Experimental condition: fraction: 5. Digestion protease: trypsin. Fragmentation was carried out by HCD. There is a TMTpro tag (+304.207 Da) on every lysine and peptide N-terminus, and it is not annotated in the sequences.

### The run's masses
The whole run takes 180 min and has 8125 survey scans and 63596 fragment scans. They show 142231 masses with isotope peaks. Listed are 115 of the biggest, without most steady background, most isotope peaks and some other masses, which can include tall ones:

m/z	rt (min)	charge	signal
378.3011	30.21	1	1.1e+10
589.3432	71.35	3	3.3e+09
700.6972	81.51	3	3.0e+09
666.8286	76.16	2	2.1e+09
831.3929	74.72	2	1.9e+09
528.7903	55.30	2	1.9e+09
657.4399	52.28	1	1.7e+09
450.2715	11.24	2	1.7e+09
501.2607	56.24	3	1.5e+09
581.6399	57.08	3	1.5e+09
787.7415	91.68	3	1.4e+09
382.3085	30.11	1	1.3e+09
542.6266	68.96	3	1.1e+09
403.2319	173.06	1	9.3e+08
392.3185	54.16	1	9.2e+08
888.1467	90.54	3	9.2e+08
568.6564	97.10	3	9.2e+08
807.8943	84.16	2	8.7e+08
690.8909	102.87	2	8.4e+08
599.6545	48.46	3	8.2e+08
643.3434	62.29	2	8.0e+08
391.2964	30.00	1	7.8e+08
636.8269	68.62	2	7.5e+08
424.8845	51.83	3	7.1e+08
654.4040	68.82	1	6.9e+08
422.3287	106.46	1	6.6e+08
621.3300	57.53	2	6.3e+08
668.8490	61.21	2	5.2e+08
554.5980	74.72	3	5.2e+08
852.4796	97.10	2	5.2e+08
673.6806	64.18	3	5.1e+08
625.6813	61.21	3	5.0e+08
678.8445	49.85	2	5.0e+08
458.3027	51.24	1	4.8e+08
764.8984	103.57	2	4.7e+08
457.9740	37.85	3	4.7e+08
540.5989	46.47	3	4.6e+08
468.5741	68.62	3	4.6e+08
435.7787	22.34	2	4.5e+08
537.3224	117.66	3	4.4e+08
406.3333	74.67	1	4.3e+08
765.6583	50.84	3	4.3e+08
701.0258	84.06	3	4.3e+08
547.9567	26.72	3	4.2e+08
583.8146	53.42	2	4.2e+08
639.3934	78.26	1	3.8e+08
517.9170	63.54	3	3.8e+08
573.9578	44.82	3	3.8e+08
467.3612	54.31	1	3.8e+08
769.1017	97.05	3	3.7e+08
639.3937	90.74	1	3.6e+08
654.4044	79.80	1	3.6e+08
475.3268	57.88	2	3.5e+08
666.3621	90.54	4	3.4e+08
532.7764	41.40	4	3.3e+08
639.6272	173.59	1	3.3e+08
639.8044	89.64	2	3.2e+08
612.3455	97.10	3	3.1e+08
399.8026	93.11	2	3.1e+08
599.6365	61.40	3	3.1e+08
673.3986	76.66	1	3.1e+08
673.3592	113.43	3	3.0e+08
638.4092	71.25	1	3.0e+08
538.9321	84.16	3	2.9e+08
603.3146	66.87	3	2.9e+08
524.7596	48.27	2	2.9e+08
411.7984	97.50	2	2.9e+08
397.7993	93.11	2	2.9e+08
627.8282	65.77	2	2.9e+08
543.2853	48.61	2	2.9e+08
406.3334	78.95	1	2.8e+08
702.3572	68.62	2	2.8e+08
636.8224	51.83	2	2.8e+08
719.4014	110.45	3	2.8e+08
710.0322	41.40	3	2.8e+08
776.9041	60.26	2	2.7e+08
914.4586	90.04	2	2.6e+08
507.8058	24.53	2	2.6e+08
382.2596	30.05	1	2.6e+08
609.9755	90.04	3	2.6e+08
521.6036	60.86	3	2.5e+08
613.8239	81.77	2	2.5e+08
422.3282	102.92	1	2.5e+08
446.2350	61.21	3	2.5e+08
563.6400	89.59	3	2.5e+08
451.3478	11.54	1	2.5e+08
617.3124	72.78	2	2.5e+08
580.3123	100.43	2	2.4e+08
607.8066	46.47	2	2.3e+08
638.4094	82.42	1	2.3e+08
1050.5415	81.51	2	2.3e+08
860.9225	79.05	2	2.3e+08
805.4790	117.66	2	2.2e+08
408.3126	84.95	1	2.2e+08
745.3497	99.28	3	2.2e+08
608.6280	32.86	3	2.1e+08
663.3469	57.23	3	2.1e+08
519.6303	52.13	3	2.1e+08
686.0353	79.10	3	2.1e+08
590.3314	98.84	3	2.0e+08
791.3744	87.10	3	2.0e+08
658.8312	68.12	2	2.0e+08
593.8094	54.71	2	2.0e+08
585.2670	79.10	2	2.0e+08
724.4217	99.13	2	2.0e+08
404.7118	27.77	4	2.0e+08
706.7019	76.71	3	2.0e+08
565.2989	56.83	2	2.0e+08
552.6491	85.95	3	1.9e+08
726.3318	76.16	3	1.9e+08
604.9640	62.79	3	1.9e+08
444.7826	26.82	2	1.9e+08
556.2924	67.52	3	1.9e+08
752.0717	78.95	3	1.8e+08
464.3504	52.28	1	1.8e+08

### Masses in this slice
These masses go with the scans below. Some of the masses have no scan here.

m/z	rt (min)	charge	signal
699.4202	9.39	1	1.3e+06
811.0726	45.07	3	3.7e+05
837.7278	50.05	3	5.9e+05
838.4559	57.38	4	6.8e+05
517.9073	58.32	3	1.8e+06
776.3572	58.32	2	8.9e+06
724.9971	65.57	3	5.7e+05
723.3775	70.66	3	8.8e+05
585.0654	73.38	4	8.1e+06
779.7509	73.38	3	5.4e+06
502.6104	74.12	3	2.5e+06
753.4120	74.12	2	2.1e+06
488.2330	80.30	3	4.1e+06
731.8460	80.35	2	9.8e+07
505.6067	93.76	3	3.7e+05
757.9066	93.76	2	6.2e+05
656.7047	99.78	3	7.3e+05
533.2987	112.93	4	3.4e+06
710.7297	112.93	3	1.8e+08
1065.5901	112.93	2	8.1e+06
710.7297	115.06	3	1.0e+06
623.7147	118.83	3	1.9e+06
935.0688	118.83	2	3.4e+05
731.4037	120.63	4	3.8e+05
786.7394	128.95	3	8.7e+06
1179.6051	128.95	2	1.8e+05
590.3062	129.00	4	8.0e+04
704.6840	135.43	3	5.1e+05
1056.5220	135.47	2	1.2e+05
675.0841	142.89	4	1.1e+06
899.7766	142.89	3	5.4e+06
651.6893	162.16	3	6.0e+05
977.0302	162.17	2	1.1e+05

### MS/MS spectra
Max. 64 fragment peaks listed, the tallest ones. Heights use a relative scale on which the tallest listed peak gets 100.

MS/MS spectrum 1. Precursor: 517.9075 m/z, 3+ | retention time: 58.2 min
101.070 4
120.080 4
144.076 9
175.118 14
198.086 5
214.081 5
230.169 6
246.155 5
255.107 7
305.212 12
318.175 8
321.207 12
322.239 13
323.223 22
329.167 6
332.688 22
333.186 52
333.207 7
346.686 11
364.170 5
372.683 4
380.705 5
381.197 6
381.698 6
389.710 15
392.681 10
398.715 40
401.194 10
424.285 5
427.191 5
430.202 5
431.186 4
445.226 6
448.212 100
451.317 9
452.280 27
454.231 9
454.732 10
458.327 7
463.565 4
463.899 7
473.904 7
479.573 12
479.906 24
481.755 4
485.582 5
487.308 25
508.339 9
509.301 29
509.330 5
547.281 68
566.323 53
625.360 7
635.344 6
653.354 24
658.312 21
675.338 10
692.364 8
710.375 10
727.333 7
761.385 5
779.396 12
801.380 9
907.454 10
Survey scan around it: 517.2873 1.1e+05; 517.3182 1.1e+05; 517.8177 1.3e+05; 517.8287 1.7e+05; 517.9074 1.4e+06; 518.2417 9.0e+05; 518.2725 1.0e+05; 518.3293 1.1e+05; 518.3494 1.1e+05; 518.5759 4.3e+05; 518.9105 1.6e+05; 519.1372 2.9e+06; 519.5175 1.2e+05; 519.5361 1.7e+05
Peaks accounted for:
y1: 175.118
y2: 246.155
y3: 333.186
y4: 448.212
y5: 547.281
y6: 675.338
b1: 452.280
b2: 509.301
b3: 566.323
b4: 653.354
b5: 710.375
y4-H2O: 430.202
y4-NH3: 431.186
y6-NH3: 658.312
y6-H2O++: 329.167
y7-H3PO4++: 372.683
y8-H3PO4: 801.380
y8-H3PO4++: 401.194
b4-H2O: 635.344
b5-H2O: 692.364
b6-H3PO4: 779.396
b7-H3PO4: 907.454
a1: 424.285
a4: 625.360
Q immonium: 101.070
F immonium: 120.080
whole tag: 305.212
Peptide: FGGSGS(+79.97)QVDSAR (98%)

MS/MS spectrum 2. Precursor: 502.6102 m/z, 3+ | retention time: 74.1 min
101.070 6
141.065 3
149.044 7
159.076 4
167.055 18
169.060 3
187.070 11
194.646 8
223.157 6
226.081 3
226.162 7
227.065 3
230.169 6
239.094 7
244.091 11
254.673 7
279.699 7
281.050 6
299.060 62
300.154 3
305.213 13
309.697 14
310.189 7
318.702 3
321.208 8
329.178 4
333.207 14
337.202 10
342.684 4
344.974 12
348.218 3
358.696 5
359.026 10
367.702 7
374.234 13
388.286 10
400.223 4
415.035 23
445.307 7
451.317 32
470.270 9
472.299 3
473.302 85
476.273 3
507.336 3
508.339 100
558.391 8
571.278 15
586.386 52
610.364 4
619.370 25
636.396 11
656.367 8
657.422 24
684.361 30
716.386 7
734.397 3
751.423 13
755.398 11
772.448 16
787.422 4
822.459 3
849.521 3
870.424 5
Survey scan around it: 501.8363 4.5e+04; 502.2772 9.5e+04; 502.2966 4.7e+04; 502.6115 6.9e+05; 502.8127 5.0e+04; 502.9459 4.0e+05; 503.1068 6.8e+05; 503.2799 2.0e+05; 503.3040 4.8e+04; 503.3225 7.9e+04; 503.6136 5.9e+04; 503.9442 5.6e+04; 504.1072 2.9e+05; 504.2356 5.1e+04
Peaks accounted for:
y1: 451.317
y1++: 226.162
y2: 508.339
y2++: 254.673
y3: 636.396
y3++: 318.702
y4: 751.423
y5: 822.459
b2: 571.278
b3: 684.361
b4: 755.398
b5: 870.424
y3-NH3: 619.370
y3-NH3++: 310.189
y4-NH3: 734.397
y4-NH3++: 367.702
b2-H3PO4: 473.302
b3-H3PO4: 586.386
b4-H3PO4: 657.422
b5-H3PO4: 772.448
a3: 656.367
int AD-CO: 159.076
int AD: 187.070
int DQ: 244.091
int LAD: 300.154
Q immonium: 101.070
whole tag: 305.213
Peptide: S(+79.97)VLADQGK (99%)

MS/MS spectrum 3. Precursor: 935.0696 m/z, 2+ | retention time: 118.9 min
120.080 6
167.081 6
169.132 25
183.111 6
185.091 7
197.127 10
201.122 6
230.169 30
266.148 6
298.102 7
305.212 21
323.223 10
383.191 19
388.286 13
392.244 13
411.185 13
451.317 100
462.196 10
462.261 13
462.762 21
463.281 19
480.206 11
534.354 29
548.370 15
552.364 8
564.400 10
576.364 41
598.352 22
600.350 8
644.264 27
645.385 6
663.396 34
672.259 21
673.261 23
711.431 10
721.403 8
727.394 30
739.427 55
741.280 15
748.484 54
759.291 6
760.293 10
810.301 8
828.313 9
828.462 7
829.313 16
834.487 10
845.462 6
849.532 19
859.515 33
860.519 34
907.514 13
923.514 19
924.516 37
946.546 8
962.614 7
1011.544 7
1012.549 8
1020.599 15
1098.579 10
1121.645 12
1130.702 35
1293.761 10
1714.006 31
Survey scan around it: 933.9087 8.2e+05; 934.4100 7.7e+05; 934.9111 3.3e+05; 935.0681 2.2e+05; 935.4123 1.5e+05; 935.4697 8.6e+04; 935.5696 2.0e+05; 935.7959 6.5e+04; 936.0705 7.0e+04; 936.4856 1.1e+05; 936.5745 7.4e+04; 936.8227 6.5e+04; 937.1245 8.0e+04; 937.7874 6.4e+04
Peaks accounted for:
y1: 451.317
y2: 564.400
y4: 748.484
y5: 849.532
y6: 962.614
y8: 1130.702
y9: 1293.761
b1: 392.244
b2: 463.281
b3: 576.364
b4: 739.427
b6: 907.514
b7: 1020.599
b8: 1121.645
a3: 548.370
a4: 711.431
whole tag: 305.212
Peptide: SALYPALTPSIK (99%)

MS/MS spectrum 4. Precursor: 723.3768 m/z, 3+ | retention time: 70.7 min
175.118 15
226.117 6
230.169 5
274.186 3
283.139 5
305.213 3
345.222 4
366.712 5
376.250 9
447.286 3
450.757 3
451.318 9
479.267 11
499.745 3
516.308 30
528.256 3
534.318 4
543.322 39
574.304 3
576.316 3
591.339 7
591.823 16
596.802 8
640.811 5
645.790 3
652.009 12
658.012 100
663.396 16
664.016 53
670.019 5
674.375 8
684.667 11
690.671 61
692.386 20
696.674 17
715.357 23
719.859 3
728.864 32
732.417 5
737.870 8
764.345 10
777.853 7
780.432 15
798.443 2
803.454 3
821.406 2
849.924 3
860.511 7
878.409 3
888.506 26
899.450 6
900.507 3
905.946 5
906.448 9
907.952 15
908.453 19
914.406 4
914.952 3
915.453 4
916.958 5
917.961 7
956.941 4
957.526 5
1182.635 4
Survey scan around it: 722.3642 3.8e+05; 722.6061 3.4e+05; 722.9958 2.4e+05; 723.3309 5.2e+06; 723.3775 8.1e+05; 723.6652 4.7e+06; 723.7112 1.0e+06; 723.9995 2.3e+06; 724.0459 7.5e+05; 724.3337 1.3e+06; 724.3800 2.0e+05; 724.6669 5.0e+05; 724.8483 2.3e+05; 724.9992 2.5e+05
Peaks accounted for:
y1: 451.318
y3: 663.396
y6++: 499.745
y7++: 528.256
y9++: 640.811
b1: 376.250
b3: 591.339
b4: 692.386
b6: 888.506
y4-H3PO4: 732.417
y4-H3PO4++: 366.712
y5-H3PO4: 803.454
y6-H3PO4: 900.507
y6-H3PO4++: 450.757
y7-H3PO4: 957.526
y7-H3PO4++: 479.267
y9-H3PO4: 1182.635
y9-H3PO4++: 591.823
b4-H2O: 674.375
a6: 860.511
int GPA: 226.117
int PQG: 283.139
whole tag: 305.213
Peptide: ASQTPVPQGPAS(+79.97)PDK (99%)

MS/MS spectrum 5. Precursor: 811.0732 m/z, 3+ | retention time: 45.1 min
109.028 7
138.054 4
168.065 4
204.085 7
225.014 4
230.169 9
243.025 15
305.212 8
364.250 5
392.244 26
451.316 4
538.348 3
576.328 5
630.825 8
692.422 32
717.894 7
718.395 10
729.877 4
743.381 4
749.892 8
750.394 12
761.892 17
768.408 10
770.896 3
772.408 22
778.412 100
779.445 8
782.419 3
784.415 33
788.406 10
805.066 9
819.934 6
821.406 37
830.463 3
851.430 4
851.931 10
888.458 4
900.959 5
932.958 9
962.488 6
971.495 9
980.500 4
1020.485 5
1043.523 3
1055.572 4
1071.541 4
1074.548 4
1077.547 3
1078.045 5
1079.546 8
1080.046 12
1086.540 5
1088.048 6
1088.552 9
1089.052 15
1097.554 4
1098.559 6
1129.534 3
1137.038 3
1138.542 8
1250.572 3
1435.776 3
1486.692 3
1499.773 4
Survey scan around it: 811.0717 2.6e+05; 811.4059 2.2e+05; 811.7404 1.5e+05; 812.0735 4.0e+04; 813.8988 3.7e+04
Peaks accounted for:
y1: 451.316
y2: 538.348
y4: 692.422
y17++: 1020.485
b1: 392.244
b3: 576.328
b5: 788.406
b10++: 630.825
b12++: 743.381
y17-H3PO4++: 971.495
b9-H2O: 1086.540
b14-H3PO4++: 821.406
a1: 364.250
precursor-H3PO4+++: 778.412
precursor-H2O+++: 805.066
whole tag: 305.212
Peptide: SPSPDSAASRPQSS(+79.97)PGSK (50%); SPSPDSAASRPQS(+79.97)SPGSK (35%)

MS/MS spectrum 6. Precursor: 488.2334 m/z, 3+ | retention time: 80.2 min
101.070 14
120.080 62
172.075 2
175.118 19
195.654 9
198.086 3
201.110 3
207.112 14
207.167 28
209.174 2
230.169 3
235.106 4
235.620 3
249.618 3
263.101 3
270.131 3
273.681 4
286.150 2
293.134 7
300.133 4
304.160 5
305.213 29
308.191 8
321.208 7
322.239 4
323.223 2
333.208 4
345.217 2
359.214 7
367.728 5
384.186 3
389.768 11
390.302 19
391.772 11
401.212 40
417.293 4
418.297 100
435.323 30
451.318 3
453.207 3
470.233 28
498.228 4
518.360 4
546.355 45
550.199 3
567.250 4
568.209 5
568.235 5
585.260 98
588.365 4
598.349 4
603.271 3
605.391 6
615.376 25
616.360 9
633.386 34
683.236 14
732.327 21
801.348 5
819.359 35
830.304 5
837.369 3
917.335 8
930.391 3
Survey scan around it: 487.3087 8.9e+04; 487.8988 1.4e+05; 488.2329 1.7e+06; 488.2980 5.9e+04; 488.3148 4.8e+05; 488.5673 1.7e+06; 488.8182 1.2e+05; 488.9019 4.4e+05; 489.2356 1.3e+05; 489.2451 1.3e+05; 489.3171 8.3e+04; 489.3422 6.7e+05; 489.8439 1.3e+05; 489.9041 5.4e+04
Peaks accounted for:
y1: 175.118
y2: 304.160
y3: 401.212
y3++: 201.110
y4: 568.209
y5: 683.236
y6: 830.304
y7: 917.335
b1: 418.297
b2: 546.355
b3: 633.386
y2-H2O: 286.150
y3-NH3: 384.186
y4-H3PO4: 470.233
y4-H2O: 550.199
y4-H3PO4++: 235.620
y5-H3PO4: 585.260
y5-H3PO4++: 293.134
y6-H3PO4: 732.327
y7-H3PO4: 819.359
b3-H2O: 615.376
b3-NH3: 616.360
a1: 390.302
a2: 518.360
a3: 605.391
int SF-CO: 207.112
int SF: 235.106
int FD: 263.101
Q immonium: 101.070
F immonium: 120.080
whole tag: 305.213
Peptide: LQSFDS(+79.97)PER (99%)

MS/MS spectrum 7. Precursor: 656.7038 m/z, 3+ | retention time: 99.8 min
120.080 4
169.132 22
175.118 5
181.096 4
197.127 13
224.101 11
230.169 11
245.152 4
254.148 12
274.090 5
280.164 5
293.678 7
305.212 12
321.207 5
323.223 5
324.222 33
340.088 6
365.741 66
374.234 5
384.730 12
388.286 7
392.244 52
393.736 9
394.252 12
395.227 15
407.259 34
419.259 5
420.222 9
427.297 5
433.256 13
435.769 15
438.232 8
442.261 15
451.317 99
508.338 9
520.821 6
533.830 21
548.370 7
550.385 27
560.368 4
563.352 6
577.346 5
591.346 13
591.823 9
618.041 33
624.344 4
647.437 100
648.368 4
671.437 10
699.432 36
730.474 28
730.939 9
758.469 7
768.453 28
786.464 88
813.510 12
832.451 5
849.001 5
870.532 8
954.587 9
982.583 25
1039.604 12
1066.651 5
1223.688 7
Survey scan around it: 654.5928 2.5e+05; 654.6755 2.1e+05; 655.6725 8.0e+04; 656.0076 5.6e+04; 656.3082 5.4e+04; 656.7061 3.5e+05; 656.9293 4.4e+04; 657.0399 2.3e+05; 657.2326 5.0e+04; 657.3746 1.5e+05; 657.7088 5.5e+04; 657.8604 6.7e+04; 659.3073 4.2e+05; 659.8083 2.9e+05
Peaks accounted for:
y1: 451.317
y2: 550.385
y3: 647.437
y3++: 324.222
y8++: 591.823
b1: 392.244
b4: 699.432
b5: 786.464
b7: 982.583
b8: 1039.604
y4-H3PO4: 730.474
y4-H3PO4++: 365.741
b5-H2O: 768.453
b10-H3PO4: 1223.688
a4: 671.437
a5: 758.469
a7: 954.587
int PV-CO: 169.132
int PV: 197.127
int PVG: 254.148
int GTT(+79.97): 340.088
int PPLS: 395.227
int PPLSPV: 591.346
whole tag: 305.212
Peptide: SPPLSPVGTT(+79.97)PVK (95%)

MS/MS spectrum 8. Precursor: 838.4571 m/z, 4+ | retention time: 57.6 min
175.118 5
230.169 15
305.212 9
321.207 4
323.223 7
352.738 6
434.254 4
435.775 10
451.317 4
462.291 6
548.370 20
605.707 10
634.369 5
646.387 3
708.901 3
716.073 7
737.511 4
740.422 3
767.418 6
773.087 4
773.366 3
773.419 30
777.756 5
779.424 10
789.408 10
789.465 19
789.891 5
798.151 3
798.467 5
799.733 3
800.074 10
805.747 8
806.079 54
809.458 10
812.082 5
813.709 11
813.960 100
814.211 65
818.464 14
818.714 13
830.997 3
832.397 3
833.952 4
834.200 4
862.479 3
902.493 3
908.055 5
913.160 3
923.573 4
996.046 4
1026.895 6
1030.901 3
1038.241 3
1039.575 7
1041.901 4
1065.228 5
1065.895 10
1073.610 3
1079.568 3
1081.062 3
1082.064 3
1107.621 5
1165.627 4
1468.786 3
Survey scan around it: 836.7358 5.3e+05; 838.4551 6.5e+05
Peaks accounted for:
y1: 451.317
y2: 548.370
y8++: 908.055
y8+++: 605.707
y11++: 1073.610
y11+++: 716.073
b1: 737.511
b3: 923.573
b3++: 462.291
y13-H3PO4++: 1165.627
b5-H3PO4: 1107.621
precursor-H3PO4++++: 813.960
precursor-H2O++++: 833.952
precursor-NH3++++: 834.200
whole tag: 305.212
precursor-H3PO4++++ isotope: 814.211
Peptide: KADS(+79.97)DSEDKGEESKPK (55%); KADSDS(+79.97)EDKGEESKPK (10%)

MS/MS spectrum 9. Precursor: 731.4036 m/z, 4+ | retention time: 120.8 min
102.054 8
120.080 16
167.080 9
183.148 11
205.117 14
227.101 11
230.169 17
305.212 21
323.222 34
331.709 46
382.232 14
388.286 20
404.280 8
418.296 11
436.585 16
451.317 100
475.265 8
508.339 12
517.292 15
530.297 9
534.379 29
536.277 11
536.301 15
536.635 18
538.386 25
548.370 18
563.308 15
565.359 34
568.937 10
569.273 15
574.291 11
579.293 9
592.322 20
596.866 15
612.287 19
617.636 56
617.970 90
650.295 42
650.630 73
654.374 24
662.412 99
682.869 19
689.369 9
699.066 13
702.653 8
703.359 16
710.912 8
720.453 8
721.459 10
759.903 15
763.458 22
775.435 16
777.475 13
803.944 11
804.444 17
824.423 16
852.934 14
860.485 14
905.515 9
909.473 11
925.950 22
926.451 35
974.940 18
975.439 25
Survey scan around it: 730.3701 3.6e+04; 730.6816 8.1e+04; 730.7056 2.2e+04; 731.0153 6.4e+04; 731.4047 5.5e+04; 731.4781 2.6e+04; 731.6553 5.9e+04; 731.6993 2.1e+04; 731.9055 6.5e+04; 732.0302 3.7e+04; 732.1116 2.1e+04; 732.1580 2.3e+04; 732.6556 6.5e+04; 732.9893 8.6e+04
Peaks accounted for:
y1: 451.317
y2: 565.359
y3: 662.412
y3++: 331.709
y4: 763.458
y4++: 382.232
b1: 404.280
b7++: 703.359
b8++: 759.903
b9++: 824.423
b10++: 852.934
b11++: 909.473
b4-H3PO4: 689.369
b7-H3PO4++: 654.374
b8-H3PO4++: 710.912
b9-H3PO4++: 775.435
b10-H3PO4++: 803.944
b11-H3PO4++: 860.485
E immonium: 102.054
whole tag: 305.212
b10-H3PO4++ isotope: 804.444
Peptide: VS(+79.97)ESEGKLEGLATAVTPNK (50%); VSES(+79.97)EGKLEGLATAVTPNK (45%)

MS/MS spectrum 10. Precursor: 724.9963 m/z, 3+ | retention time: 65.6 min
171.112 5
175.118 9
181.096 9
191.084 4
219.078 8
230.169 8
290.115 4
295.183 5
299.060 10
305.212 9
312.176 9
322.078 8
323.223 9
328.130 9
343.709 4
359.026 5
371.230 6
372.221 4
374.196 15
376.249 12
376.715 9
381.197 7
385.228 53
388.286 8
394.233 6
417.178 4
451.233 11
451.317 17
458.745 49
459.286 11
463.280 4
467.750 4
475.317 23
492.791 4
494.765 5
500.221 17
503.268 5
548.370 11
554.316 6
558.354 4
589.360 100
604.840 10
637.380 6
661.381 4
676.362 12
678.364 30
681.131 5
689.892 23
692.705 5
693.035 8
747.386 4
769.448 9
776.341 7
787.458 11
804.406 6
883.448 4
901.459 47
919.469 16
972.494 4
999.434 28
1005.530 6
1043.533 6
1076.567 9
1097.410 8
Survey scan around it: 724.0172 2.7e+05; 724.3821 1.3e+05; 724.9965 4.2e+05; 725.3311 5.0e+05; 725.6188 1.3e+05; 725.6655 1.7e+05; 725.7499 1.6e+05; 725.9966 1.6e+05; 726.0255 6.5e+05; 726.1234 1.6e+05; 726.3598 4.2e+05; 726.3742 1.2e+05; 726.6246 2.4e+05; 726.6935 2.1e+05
Peaks accounted for:
y1: 175.118
y2: 312.176
y6: 776.341
y9: 1097.410
b1: 376.249
b2: 475.317
b3: 589.360
b5: 787.458
b7: 1005.530
b8: 1076.567
y3-H3PO4: 381.197
y6-H3PO4: 678.364
y9-H3PO4: 999.434
y9-H3PO4++: 500.221
b5-H2O: 769.448
int M(+15.99)AA: 290.115
int PGS(+79.97): 322.078
int PTM(+15.99)A: 417.178
whole tag: 305.212
Peptide: AVNPTM(+15.99)AAPGS(+79.97)PSLS(+79.97)HR (90%); AVNPTM(+15.99)AAPGS(+79.97)PS(+79.97)LSHR (10%)

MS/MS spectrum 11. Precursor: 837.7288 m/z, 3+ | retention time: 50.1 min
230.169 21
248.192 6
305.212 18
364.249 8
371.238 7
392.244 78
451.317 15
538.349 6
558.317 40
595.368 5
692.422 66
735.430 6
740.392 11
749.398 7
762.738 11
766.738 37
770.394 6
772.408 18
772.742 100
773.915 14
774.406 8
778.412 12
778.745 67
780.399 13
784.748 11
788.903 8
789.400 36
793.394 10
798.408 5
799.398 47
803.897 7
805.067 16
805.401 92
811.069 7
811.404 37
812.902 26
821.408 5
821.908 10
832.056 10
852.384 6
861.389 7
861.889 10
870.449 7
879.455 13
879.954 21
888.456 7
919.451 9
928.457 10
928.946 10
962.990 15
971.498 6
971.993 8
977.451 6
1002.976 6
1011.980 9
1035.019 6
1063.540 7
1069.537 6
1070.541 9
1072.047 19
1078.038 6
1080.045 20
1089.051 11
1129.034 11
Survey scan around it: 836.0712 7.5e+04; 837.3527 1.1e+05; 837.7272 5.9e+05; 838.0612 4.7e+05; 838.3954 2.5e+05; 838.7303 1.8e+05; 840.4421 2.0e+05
Peaks accounted for:
y1: 451.317
y2: 538.349
y3: 595.368
y4: 692.422
b1: 392.244
y15-H3PO4++: 879.455
b3-H3PO4: 558.317
b5-H3PO4: 770.394
b14-H3PO4++: 861.389
a1: 364.249
precursor-H3PO4+++: 805.067
precursor-NH3+++: 832.056
whole tag: 305.212
b14-H3PO4++ isotope: 861.889
y15-H3PO4++ isotope: 879.954
Peptide: SPS(+79.97)PDSAASRPQSS(+79.97)PGSK (60%); SPS(+79.97)PDS(+79.97)AASRPQSSPGSK (15%); SPS(+79.97)PDSAASRPQS(+79.97)SPGSK (5%)

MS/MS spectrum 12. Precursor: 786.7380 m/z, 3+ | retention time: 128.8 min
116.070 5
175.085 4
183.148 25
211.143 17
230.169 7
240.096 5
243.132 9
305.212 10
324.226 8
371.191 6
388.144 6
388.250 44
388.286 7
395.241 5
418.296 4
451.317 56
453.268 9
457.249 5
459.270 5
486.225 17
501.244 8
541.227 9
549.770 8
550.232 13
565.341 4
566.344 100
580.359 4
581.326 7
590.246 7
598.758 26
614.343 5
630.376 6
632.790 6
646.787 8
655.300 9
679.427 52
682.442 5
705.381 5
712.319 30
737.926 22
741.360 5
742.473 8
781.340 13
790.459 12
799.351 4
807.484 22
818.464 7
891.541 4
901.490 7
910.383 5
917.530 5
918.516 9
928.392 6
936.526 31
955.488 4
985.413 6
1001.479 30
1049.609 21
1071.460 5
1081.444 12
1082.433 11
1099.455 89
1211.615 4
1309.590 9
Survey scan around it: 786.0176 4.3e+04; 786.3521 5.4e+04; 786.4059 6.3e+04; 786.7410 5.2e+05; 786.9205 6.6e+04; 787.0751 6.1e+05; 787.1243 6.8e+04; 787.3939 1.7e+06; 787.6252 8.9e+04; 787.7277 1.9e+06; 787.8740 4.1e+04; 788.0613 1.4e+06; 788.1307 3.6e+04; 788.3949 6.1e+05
Peaks accounted for:
y1: 451.317
y2: 566.344
y3: 679.427
y4: 807.484
y5: 936.526
y6: 1049.609
y8++: 630.376
b1: 486.225
b3: 712.319
b4: 799.351
b5: 928.392
b6: 985.413
b7: 1099.455
b9: 1309.590
y4-NH3: 790.459
y4-H2O++: 395.241
y5-H2O: 918.516
b3-H3PO4: 614.343
b4-H2O: 781.340
b5-H2O: 910.383
b7-H3PO4: 1001.479
b7-H2O: 1081.444
b7-NH3: 1082.433
b9-H3PO4: 1211.615
a7: 1071.460
int PL-CO: 183.148
int PL: 211.143
int LE: 243.132
int PLL: 324.226
int LEQ: 371.191
int SEGN: 388.144
int PLLE: 453.268
int PLLEQ: 581.326
whole tag: 305.212
Peptide: T(+79.97)PESEGNPLLEQLDK (99%)

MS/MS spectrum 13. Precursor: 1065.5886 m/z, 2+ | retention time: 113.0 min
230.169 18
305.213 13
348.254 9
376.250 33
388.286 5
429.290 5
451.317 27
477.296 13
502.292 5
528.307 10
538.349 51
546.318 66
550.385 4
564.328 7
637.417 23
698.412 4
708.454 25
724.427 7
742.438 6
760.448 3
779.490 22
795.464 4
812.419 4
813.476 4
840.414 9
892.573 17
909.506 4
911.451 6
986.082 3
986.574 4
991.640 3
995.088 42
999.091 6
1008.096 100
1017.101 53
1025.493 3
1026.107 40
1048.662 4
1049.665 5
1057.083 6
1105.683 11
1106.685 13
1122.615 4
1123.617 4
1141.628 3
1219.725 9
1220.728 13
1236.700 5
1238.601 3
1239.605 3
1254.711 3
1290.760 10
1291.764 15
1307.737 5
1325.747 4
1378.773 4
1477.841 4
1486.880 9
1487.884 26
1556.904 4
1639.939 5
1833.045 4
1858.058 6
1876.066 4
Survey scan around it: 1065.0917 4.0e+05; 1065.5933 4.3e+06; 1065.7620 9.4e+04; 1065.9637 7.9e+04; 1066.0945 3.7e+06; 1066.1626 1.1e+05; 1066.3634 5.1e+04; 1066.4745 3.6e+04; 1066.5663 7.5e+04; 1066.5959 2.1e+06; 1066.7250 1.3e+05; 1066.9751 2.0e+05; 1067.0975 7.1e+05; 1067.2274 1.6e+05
Peaks accounted for:
y1: 451.317
y2: 538.349
y3: 637.417
y4: 708.454
y5: 779.490
y6: 892.573
y7: 991.640
y8: 1048.662
y9: 1105.683
y10: 1219.725
y11: 1290.760
y13: 1486.880
b1: 376.250
b2: 477.296
b5: 840.414
b6: 911.451
b7: 1025.493
b10: 1238.601
b3-H3PO4: 546.318
b5-H3PO4: 742.438
b6-H3PO4: 813.476
a1: 348.254
a5: 812.419
precursor-NH3++: 1057.083
whole tag: 305.213
y8 isotope: 1049.665
y9 isotope: 1106.685
b10 isotope: 1239.605
y11 isotope: 1291.764
Peptide: ATS(+79.97)PVANGGVLAAVSK (98%)

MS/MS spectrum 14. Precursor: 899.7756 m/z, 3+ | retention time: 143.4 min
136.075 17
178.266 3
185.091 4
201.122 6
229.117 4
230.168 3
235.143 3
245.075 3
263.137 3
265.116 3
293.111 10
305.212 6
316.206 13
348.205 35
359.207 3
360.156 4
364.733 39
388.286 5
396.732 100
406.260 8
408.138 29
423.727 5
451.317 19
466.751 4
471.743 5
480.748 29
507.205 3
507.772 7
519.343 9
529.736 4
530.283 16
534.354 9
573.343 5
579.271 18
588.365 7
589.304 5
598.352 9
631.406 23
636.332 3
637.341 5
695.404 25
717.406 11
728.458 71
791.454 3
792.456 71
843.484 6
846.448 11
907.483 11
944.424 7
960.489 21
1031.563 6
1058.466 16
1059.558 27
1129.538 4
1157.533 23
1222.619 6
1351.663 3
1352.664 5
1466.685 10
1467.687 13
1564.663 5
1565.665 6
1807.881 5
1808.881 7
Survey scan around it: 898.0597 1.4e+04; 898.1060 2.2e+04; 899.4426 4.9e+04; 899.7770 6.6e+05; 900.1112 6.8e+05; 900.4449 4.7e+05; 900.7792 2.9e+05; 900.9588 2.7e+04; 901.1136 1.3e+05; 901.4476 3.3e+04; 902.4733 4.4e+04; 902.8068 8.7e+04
Peaks accounted for:
y1: 451.317
y2: 598.352
y3: 695.404
y3++: 348.205
y4: 792.456
y4++: 396.732
y5: 907.483
b1: 406.260
b2: 519.343
b5: 944.424
b6: 1058.466
b7: 1157.533
b10: 1564.663
y2-CH4SO: 534.354
y3-CH4SO: 631.406
y3-CH4SO++: 316.206
y4-CH4SO: 728.458
y4-CH4SO++: 364.733
y5-CH4SO: 843.484
b3-H3PO4: 588.365
b4-H3PO4: 717.406
b5-H3PO4: 846.448
b6-H3PO4: 960.489
b7-H3PO4: 1059.558
b8-H3PO4: 1222.619
b9-H3PO4: 1351.663
b10-H3PO4: 1466.685
b13-H3PO4: 1807.881
a7: 1129.538
int DI-CO: 201.122
int DI: 229.117
int VY-CO: 235.143
int ED: 245.075
int VY: 263.137
int YE-CO: 265.116
int YE: 293.111
int YED: 408.138
int VYED: 507.205
Y immonium: 136.075
whole tag: 305.212
b10-H3PO4 isotope: 1467.687
b10 isotope: 1565.665
b13-H3PO4 isotope: 1808.881
Peptide: TLS(+79.97)EENVYEDILDPPM(+15.99)K (98%)

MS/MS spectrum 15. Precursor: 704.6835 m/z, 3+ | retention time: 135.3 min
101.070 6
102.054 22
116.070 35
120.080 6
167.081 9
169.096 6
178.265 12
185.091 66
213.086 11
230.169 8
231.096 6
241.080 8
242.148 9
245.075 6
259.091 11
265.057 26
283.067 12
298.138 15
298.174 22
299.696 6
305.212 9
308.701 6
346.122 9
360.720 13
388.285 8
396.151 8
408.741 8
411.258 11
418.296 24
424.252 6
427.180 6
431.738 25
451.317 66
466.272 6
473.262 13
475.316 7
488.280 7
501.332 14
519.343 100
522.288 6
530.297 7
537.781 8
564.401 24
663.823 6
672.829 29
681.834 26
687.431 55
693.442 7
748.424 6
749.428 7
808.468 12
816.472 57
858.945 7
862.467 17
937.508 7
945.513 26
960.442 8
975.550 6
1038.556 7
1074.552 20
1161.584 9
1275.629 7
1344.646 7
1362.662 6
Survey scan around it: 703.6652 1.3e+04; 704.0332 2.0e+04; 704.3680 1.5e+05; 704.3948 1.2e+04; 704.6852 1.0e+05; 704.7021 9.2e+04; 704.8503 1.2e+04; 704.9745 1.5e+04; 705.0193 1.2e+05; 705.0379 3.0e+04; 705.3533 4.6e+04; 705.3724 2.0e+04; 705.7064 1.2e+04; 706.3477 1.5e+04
Peaks accounted for:
y1: 116.070
y2: 283.067
y3: 396.151
b1: 418.296
b2: 519.343
b4: 687.431
b5: 816.472
b6: 945.513
b7: 1074.552
b8: 1161.584
b9: 1275.629
b10: 1362.662
y2-H3PO4: 185.091
y2-H2O: 265.057
y3-H3PO4: 298.174
y4-H3PO4: 411.258
b2-H2O: 501.332
b10-H2O: 1344.646
int PA: 169.096
int EE-CO: 231.096
int EE-H2O: 241.080
int LQ: 242.148
int EE: 259.091
int PAE: 298.138
int EES: 346.122
int PAEE: 427.180
Q immonium: 101.070
E immonium: 102.054
whole tag: 305.212
Peptide: LTPAEEESNSLQLLS(+79.97)P (99%)

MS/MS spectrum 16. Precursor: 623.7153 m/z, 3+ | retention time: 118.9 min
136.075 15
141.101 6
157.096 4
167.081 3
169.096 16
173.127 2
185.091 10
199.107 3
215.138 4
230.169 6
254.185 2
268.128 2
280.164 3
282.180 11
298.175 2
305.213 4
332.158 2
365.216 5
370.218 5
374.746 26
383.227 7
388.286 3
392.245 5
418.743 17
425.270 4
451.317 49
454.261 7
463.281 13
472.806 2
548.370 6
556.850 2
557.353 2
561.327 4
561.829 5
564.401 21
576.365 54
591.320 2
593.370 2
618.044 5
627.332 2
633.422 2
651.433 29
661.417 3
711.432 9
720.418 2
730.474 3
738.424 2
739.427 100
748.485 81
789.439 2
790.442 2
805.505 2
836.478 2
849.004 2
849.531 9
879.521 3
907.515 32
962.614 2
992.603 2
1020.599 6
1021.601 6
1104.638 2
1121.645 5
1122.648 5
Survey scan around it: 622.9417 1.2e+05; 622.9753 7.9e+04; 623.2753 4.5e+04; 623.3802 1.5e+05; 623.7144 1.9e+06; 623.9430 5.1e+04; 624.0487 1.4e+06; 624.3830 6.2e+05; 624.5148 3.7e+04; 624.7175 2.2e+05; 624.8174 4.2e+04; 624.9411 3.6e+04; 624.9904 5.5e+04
Same neutral mass as scan 3, in a different charge state and at about the same time. Shared peaks include that scan's b6, b7, b8, y1, y2, y4, y5 and y6.
Peaks accounted for:
y1: 451.317
y2: 564.401
y3: 651.433
y4: 748.485
y4++: 374.746
y5: 849.531
y5++: 425.270
y6: 962.614
b1: 392.245
b2: 463.281
b3: 576.365
b4: 739.427
b5: 836.478
b6: 907.515
b7: 1020.599
b8: 1121.645
y3-H2O: 633.422
y4-H2O: 730.474
y6-H2O++: 472.806
y8-H2O++: 556.850
a3: 548.370
a4: 711.432
a6: 879.521
a7: 992.603
int PA-CO: 141.101
int PS-CO: 157.096
int PS-H2O: 167.081
int PA: 169.096
int PS: 185.091
int TP: 199.107
int LT: 215.138
int PSI-H2O: 280.164
int PAL: 282.180
int PSI: 298.175
int YPA: 332.158
int PALT: 383.227
Y immonium: 136.075
whole tag: 305.213
y8-H2O++ isotope: 557.353
b7 isotope: 1021.601
b8 isotope: 1122.648
Peptide: SALYPALTPSIK (99%)

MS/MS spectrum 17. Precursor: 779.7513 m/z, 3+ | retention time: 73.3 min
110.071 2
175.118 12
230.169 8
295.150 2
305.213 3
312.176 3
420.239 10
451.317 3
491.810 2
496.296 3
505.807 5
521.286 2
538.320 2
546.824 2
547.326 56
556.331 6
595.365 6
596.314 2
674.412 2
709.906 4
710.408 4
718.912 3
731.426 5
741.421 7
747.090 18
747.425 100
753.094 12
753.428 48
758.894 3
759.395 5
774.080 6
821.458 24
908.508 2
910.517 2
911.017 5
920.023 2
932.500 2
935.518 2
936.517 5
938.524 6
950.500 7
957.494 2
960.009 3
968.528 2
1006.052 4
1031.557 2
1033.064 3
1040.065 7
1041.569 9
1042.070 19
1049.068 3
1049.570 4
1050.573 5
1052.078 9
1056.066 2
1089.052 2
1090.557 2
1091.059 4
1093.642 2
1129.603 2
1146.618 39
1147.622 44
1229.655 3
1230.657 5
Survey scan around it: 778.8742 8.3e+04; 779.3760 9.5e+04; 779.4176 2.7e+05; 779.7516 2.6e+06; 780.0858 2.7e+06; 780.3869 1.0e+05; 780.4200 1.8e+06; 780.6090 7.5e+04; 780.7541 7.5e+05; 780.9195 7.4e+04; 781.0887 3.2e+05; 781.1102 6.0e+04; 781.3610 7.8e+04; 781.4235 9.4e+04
Peaks accounted for:
y1: 175.118
y2: 312.176
y4: 496.296
y5: 595.365
y7: 821.458
y8: 950.500
y9: 1049.570
y10: 1146.618
b1: 420.239
b2: 521.286
b4++: 505.807
b5++: 596.314
b8++: 758.894
y2-NH3: 295.150
y9-H2O: 1031.557
y10-NH3: 1129.603
y11-H3PO4: 1229.655
y14-H3PO4++: 910.517
b5-H3PO4: 1093.642
b5-H3PO4++: 547.326
b8-H3PO4++: 709.906
precursor-H3PO4+++: 747.090
precursor-NH3+++: 774.080
H immonium: 110.071
whole tag: 305.213
b8-H3PO4++ isotope: 710.408
b8++ isotope: 759.395
y10 isotope: 1147.622
Peptide: DTGKT(+79.97)PVEPEVAIHR (99%)

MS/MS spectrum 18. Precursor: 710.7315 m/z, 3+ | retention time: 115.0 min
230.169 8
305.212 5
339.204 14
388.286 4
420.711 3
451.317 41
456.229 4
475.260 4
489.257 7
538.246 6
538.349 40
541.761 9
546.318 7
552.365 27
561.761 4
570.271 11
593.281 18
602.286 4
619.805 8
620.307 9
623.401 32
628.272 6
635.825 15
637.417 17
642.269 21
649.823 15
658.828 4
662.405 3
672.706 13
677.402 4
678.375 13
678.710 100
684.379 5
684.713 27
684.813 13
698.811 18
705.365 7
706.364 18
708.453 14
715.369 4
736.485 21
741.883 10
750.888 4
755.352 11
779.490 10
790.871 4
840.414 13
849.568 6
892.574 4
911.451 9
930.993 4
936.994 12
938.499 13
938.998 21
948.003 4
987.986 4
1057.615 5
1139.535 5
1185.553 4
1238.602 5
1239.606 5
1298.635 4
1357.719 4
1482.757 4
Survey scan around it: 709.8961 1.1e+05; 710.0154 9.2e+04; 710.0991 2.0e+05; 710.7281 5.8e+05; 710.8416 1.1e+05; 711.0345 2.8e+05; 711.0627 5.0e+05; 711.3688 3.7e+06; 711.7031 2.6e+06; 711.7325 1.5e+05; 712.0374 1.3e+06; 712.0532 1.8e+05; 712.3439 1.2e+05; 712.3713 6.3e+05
Same neutral mass as scan 13, at another charge, but 2 min later. Shared peaks include that scan's b6, b10, y1, y2, y3, y4, y5 and y6.
Peaks accounted for:
y1: 451.317
y2: 538.349
y3: 637.417
y4: 708.453
y5: 779.490
y6: 892.574
b5: 840.414
b6: 911.451
b9: 1139.535
b10: 1238.602
b3-H3PO4: 546.318
whole tag: 305.212
b10 isotope: 1239.606
Peptide: ATS(+79.97)PVANGGVLAAVSK (90%); AT(+79.97)SPVANGGVLAAVSK (5%)

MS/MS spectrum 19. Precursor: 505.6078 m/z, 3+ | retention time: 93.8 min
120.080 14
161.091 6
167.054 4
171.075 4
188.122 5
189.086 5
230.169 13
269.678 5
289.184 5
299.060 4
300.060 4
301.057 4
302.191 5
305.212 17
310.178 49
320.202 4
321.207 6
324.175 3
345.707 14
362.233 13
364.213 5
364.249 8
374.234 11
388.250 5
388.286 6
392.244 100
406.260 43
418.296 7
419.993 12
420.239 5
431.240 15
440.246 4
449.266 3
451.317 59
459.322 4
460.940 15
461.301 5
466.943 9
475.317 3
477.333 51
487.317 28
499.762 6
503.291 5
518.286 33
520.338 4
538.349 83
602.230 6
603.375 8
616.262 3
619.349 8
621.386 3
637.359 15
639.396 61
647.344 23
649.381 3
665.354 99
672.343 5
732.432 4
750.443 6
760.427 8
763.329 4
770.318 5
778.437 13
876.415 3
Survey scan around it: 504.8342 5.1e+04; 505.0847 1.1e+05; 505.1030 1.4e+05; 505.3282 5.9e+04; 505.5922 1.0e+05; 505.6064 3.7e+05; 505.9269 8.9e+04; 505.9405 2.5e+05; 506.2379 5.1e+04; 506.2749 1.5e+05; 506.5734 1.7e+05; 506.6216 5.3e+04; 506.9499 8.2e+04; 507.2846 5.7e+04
Peaks accounted for:
y1: 451.317
y2: 538.349
y2++: 269.678
y3: 639.396
y3++: 320.202
b1: 362.233
b2: 449.266
b3: 616.262
b4: 763.329
b5: 876.415
y2-H2O: 520.338
y3-H2O: 621.386
b3-H3PO4: 518.286
b4-H3PO4: 665.354
b5-H3PO4: 778.437
int TS-CO: 161.091
int TS-H2O: 171.075
int TS: 189.086
F immonium: 120.080
whole tag: 305.212
Peptide: GSS(+79.97)FLTSK (95%)

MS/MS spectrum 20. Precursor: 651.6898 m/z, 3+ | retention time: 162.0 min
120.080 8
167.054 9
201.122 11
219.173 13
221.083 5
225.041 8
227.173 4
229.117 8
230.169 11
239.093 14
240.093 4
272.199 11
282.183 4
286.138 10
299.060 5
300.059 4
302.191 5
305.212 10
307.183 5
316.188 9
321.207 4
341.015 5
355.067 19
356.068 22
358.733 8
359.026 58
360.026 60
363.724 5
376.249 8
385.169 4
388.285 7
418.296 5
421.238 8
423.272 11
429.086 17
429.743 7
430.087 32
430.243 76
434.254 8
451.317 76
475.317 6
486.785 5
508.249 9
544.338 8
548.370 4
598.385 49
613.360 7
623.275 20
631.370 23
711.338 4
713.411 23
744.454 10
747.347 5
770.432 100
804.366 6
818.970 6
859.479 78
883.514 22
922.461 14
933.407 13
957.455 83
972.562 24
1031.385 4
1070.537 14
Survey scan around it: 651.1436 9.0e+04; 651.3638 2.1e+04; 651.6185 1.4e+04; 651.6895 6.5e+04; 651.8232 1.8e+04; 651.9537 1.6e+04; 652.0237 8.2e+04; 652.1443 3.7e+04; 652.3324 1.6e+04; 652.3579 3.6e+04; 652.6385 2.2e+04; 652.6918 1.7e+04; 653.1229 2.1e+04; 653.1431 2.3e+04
Peaks accounted for:
y1: 451.317
y2: 598.385
y3: 713.411
y4: 770.432
y5: 883.514
b1: 376.249
b2: 475.317
b6: 957.455
b7: 1070.537
b3-H3PO4: 544.338
b4-H3PO4: 631.370
b4-H2O: 711.338
b5-H3PO4: 744.454
b6-H3PO4: 859.479
b7-H3PO4: 972.562
int SL: 201.122
int IL: 227.173
int LD: 229.117
int LGD: 286.138
F immonium: 120.080
whole tag: 305.212
Peptide: AVS(+79.97)SLDILGDFK (85%); AVSS(+79.97)LDILGDFK (10%)

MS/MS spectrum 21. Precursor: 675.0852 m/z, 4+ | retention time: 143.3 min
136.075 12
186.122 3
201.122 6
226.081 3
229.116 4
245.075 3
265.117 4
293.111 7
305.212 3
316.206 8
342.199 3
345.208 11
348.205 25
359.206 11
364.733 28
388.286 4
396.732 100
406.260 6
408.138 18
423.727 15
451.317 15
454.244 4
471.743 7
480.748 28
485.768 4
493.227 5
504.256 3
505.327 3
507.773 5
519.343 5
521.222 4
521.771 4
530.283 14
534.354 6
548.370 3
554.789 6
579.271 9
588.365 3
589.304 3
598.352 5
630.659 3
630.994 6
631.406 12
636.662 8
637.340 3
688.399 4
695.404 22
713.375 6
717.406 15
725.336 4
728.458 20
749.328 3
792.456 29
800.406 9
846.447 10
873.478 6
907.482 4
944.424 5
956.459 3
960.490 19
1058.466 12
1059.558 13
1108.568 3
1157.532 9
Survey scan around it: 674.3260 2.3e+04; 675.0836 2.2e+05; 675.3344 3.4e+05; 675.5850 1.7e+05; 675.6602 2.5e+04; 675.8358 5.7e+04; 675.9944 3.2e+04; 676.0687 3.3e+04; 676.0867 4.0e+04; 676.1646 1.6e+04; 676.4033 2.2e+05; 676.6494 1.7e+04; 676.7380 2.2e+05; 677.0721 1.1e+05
The same neutral mass as scan 14, in a different charge state and at about the same time. The peaks in common include that scan's b7, y1, y2, y3, y3++, y4, y4++ and y5.
Peaks accounted for:
y1: 451.317
y2: 598.352
y3: 695.404
y3++: 348.205
y4: 792.456
y4++: 396.732
y5: 907.482
y5++: 454.244
b1: 406.260
b2: 519.343
b5: 944.424
b6: 1058.466
b7: 1157.532
y2-CH4SO: 534.354
y3-CH4SO: 631.406
y3-CH4SO++: 316.206
y4-CH4SO: 728.458
y4-CH4SO++: 364.733
b3-H3PO4: 588.365
b4-H3PO4: 717.406
b5-H3PO4: 846.447
b6-H3PO4: 960.490
b7-H3PO4: 1059.558
int DI-CO: 201.122
int DI: 229.116
int ED: 245.075
int YE-CO: 265.117
int YE: 293.111
int DIL: 342.199
int YED: 408.138
int YEDI: 521.222
Y immonium: 136.075
whole tag: 305.212
Peptide: TLS(+79.97)EENVYEDILDPPM(+15.99)K (98%)

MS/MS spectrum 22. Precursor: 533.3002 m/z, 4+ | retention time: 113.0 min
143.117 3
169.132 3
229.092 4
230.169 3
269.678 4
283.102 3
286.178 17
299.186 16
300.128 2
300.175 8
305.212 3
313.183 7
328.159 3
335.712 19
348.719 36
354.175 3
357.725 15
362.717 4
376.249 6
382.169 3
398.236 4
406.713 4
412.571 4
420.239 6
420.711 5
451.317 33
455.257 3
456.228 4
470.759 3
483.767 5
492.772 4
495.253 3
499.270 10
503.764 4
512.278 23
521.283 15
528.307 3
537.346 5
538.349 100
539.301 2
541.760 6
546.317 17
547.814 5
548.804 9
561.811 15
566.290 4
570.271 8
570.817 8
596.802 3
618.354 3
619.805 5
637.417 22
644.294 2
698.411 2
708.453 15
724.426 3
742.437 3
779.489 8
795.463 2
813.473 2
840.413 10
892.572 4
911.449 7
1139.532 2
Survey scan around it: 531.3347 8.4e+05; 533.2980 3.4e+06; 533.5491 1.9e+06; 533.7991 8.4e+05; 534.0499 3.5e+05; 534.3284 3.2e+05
Same neutral mass as scan 18, in a different charge state, but 2 min earlier. Recurring here: that scan's b6, b9, y1, y2, y3, y4, y5 and y6.
Peaks accounted for:
y1: 451.317
y2: 538.349
y2++: 269.678
y3: 637.417
y4: 708.453
y5: 779.489
y6: 892.572
b1: 376.249
b3: 644.294
b5: 840.413
b6: 911.449
b9: 1139.532
b3-H3PO4: 546.317
b5-H3PO4: 742.437
b6-H3PO4: 813.473
int NGG: 229.092
int ANGG: 300.128
int NGGV: 328.159
whole tag: 305.212
Peptide: ATS(+79.97)PVANGGVLAAVSK (85%); AT(+79.97)SPVANGGVLAAVSK (10%)

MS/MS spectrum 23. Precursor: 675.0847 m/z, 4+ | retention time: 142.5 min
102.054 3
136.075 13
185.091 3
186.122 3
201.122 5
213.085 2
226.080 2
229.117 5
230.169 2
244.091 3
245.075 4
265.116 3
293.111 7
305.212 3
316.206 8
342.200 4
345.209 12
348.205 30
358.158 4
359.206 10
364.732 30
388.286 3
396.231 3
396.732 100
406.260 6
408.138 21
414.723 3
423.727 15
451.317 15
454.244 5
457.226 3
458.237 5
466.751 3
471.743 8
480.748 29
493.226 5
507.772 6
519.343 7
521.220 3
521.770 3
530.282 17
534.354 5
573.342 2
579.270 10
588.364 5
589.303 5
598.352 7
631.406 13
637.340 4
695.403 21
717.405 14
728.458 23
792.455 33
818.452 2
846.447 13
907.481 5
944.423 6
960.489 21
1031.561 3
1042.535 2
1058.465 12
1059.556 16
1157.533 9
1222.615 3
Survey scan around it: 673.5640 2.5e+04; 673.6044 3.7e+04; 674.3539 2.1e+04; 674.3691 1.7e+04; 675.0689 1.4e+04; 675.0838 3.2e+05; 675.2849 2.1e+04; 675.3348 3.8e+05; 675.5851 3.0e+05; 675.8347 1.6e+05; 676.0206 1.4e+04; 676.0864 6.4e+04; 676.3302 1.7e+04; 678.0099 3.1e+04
Same precursor as scan 21. Shared peaks include scan 21's y1, y2, y3, y3++, y4, y4++, y5 and y5++.
Peaks accounted for:
y1: 451.317
y2: 598.352
y3: 695.403
y3++: 348.205
y4: 792.455
y4++: 396.732
y5: 907.481
y5++: 454.244
b1: 406.260
b2: 519.343
b5: 944.423
b6: 1058.465
b7: 1157.533
y2-CH4SO: 534.354
y3-CH4SO: 631.406
y3-CH4SO++: 316.206
y4-CH4SO: 728.458
y4-CH4SO++: 364.732
b3-H3PO4: 588.364
b4-H3PO4: 717.405
b5-H3PO4: 846.447
b6-H3PO4: 960.489
b7-H3PO4: 1059.556
b8-H3PO4: 1222.615
int DP-CO: 185.091
int DI-CO: 201.122
int DP: 213.085
int EN-H2O: 226.080
int DI: 229.117
int EN: 244.091
int ED: 245.075
int YE-CO: 265.116
int YE: 293.111
int DIL: 342.200
int EDI: 358.158
int YED: 408.138
int DILD: 457.226
int YEDI: 521.220
E immonium: 102.054
Y immonium: 136.075
whole tag: 305.212
Peptide: TLS(+79.97)EENVYEDILDPPM(+15.99)K (99%)

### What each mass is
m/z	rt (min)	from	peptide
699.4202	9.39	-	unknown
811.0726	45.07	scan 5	SPSPDSAASRPQSS(+79.97)PGSK (site uncertain)
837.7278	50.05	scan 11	SPS(+79.97)PDSAASRPQSS(+79.97)PGSK (uncertain)
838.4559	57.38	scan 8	KADS(+79.97)DSEDKGEESKPK (uncertain)
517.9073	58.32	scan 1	FGGSGS(+79.97)QVDSAR
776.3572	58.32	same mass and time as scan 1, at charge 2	FGGSGS(+79.97)QVDSAR
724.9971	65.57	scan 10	AVNPTM(+15.99)AAPGS(+79.97)PSLS(+79.97)HR (site uncertain)
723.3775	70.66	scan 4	ASQTPVPQGPAS(+79.97)PDK
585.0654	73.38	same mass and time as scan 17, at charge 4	DTGKT(+79.97)PVEPEVAIHR
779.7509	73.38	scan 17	DTGKT(+79.97)PVEPEVAIHR
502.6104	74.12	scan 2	S(+79.97)VLADQGK
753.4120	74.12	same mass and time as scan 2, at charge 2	S(+79.97)VLADQGK
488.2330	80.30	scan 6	LQSFDS(+79.97)PER
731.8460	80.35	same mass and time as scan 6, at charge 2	LQSFDS(+79.97)PER
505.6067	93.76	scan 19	GSS(+79.97)FLTSK
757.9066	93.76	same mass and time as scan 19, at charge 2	GSS(+79.97)FLTSK
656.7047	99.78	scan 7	SPPLSPVGTT(+79.97)PVK
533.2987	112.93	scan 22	ATS(+79.97)PVANGGVLAAVSK (site uncertain)
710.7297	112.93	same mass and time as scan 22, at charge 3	ATS(+79.97)PVANGGVLAAVSK (site uncertain)
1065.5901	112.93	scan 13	ATS(+79.97)PVANGGVLAAVSK
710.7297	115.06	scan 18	ATS(+79.97)PVANGGVLAAVSK (site uncertain)
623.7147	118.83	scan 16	SALYPALTPSIK
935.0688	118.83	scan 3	SALYPALTPSIK
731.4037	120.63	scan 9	VS(+79.97)ESEGKLEGLATAVTPNK (site uncertain)
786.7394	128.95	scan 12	T(+79.97)PESEGNPLLEQLDK
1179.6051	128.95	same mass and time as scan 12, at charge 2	T(+79.97)PESEGNPLLEQLDK
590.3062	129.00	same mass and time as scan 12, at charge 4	T(+79.97)PESEGNPLLEQLDK
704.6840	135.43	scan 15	LTPAEEESNSLQLLS(+79.97)P
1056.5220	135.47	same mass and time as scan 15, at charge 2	LTPAEEESNSLQLLS(+79.97)P
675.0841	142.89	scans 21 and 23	TLS(+79.97)EENVYEDILDPPM(+15.99)K
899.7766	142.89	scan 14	TLS(+79.97)EENVYEDILDPPM(+15.99)K
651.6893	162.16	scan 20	AVS(+79.97)SLDILGDFK (site uncertain)
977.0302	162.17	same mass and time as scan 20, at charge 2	AVS(+79.97)SLDILGDFK (site uncertain)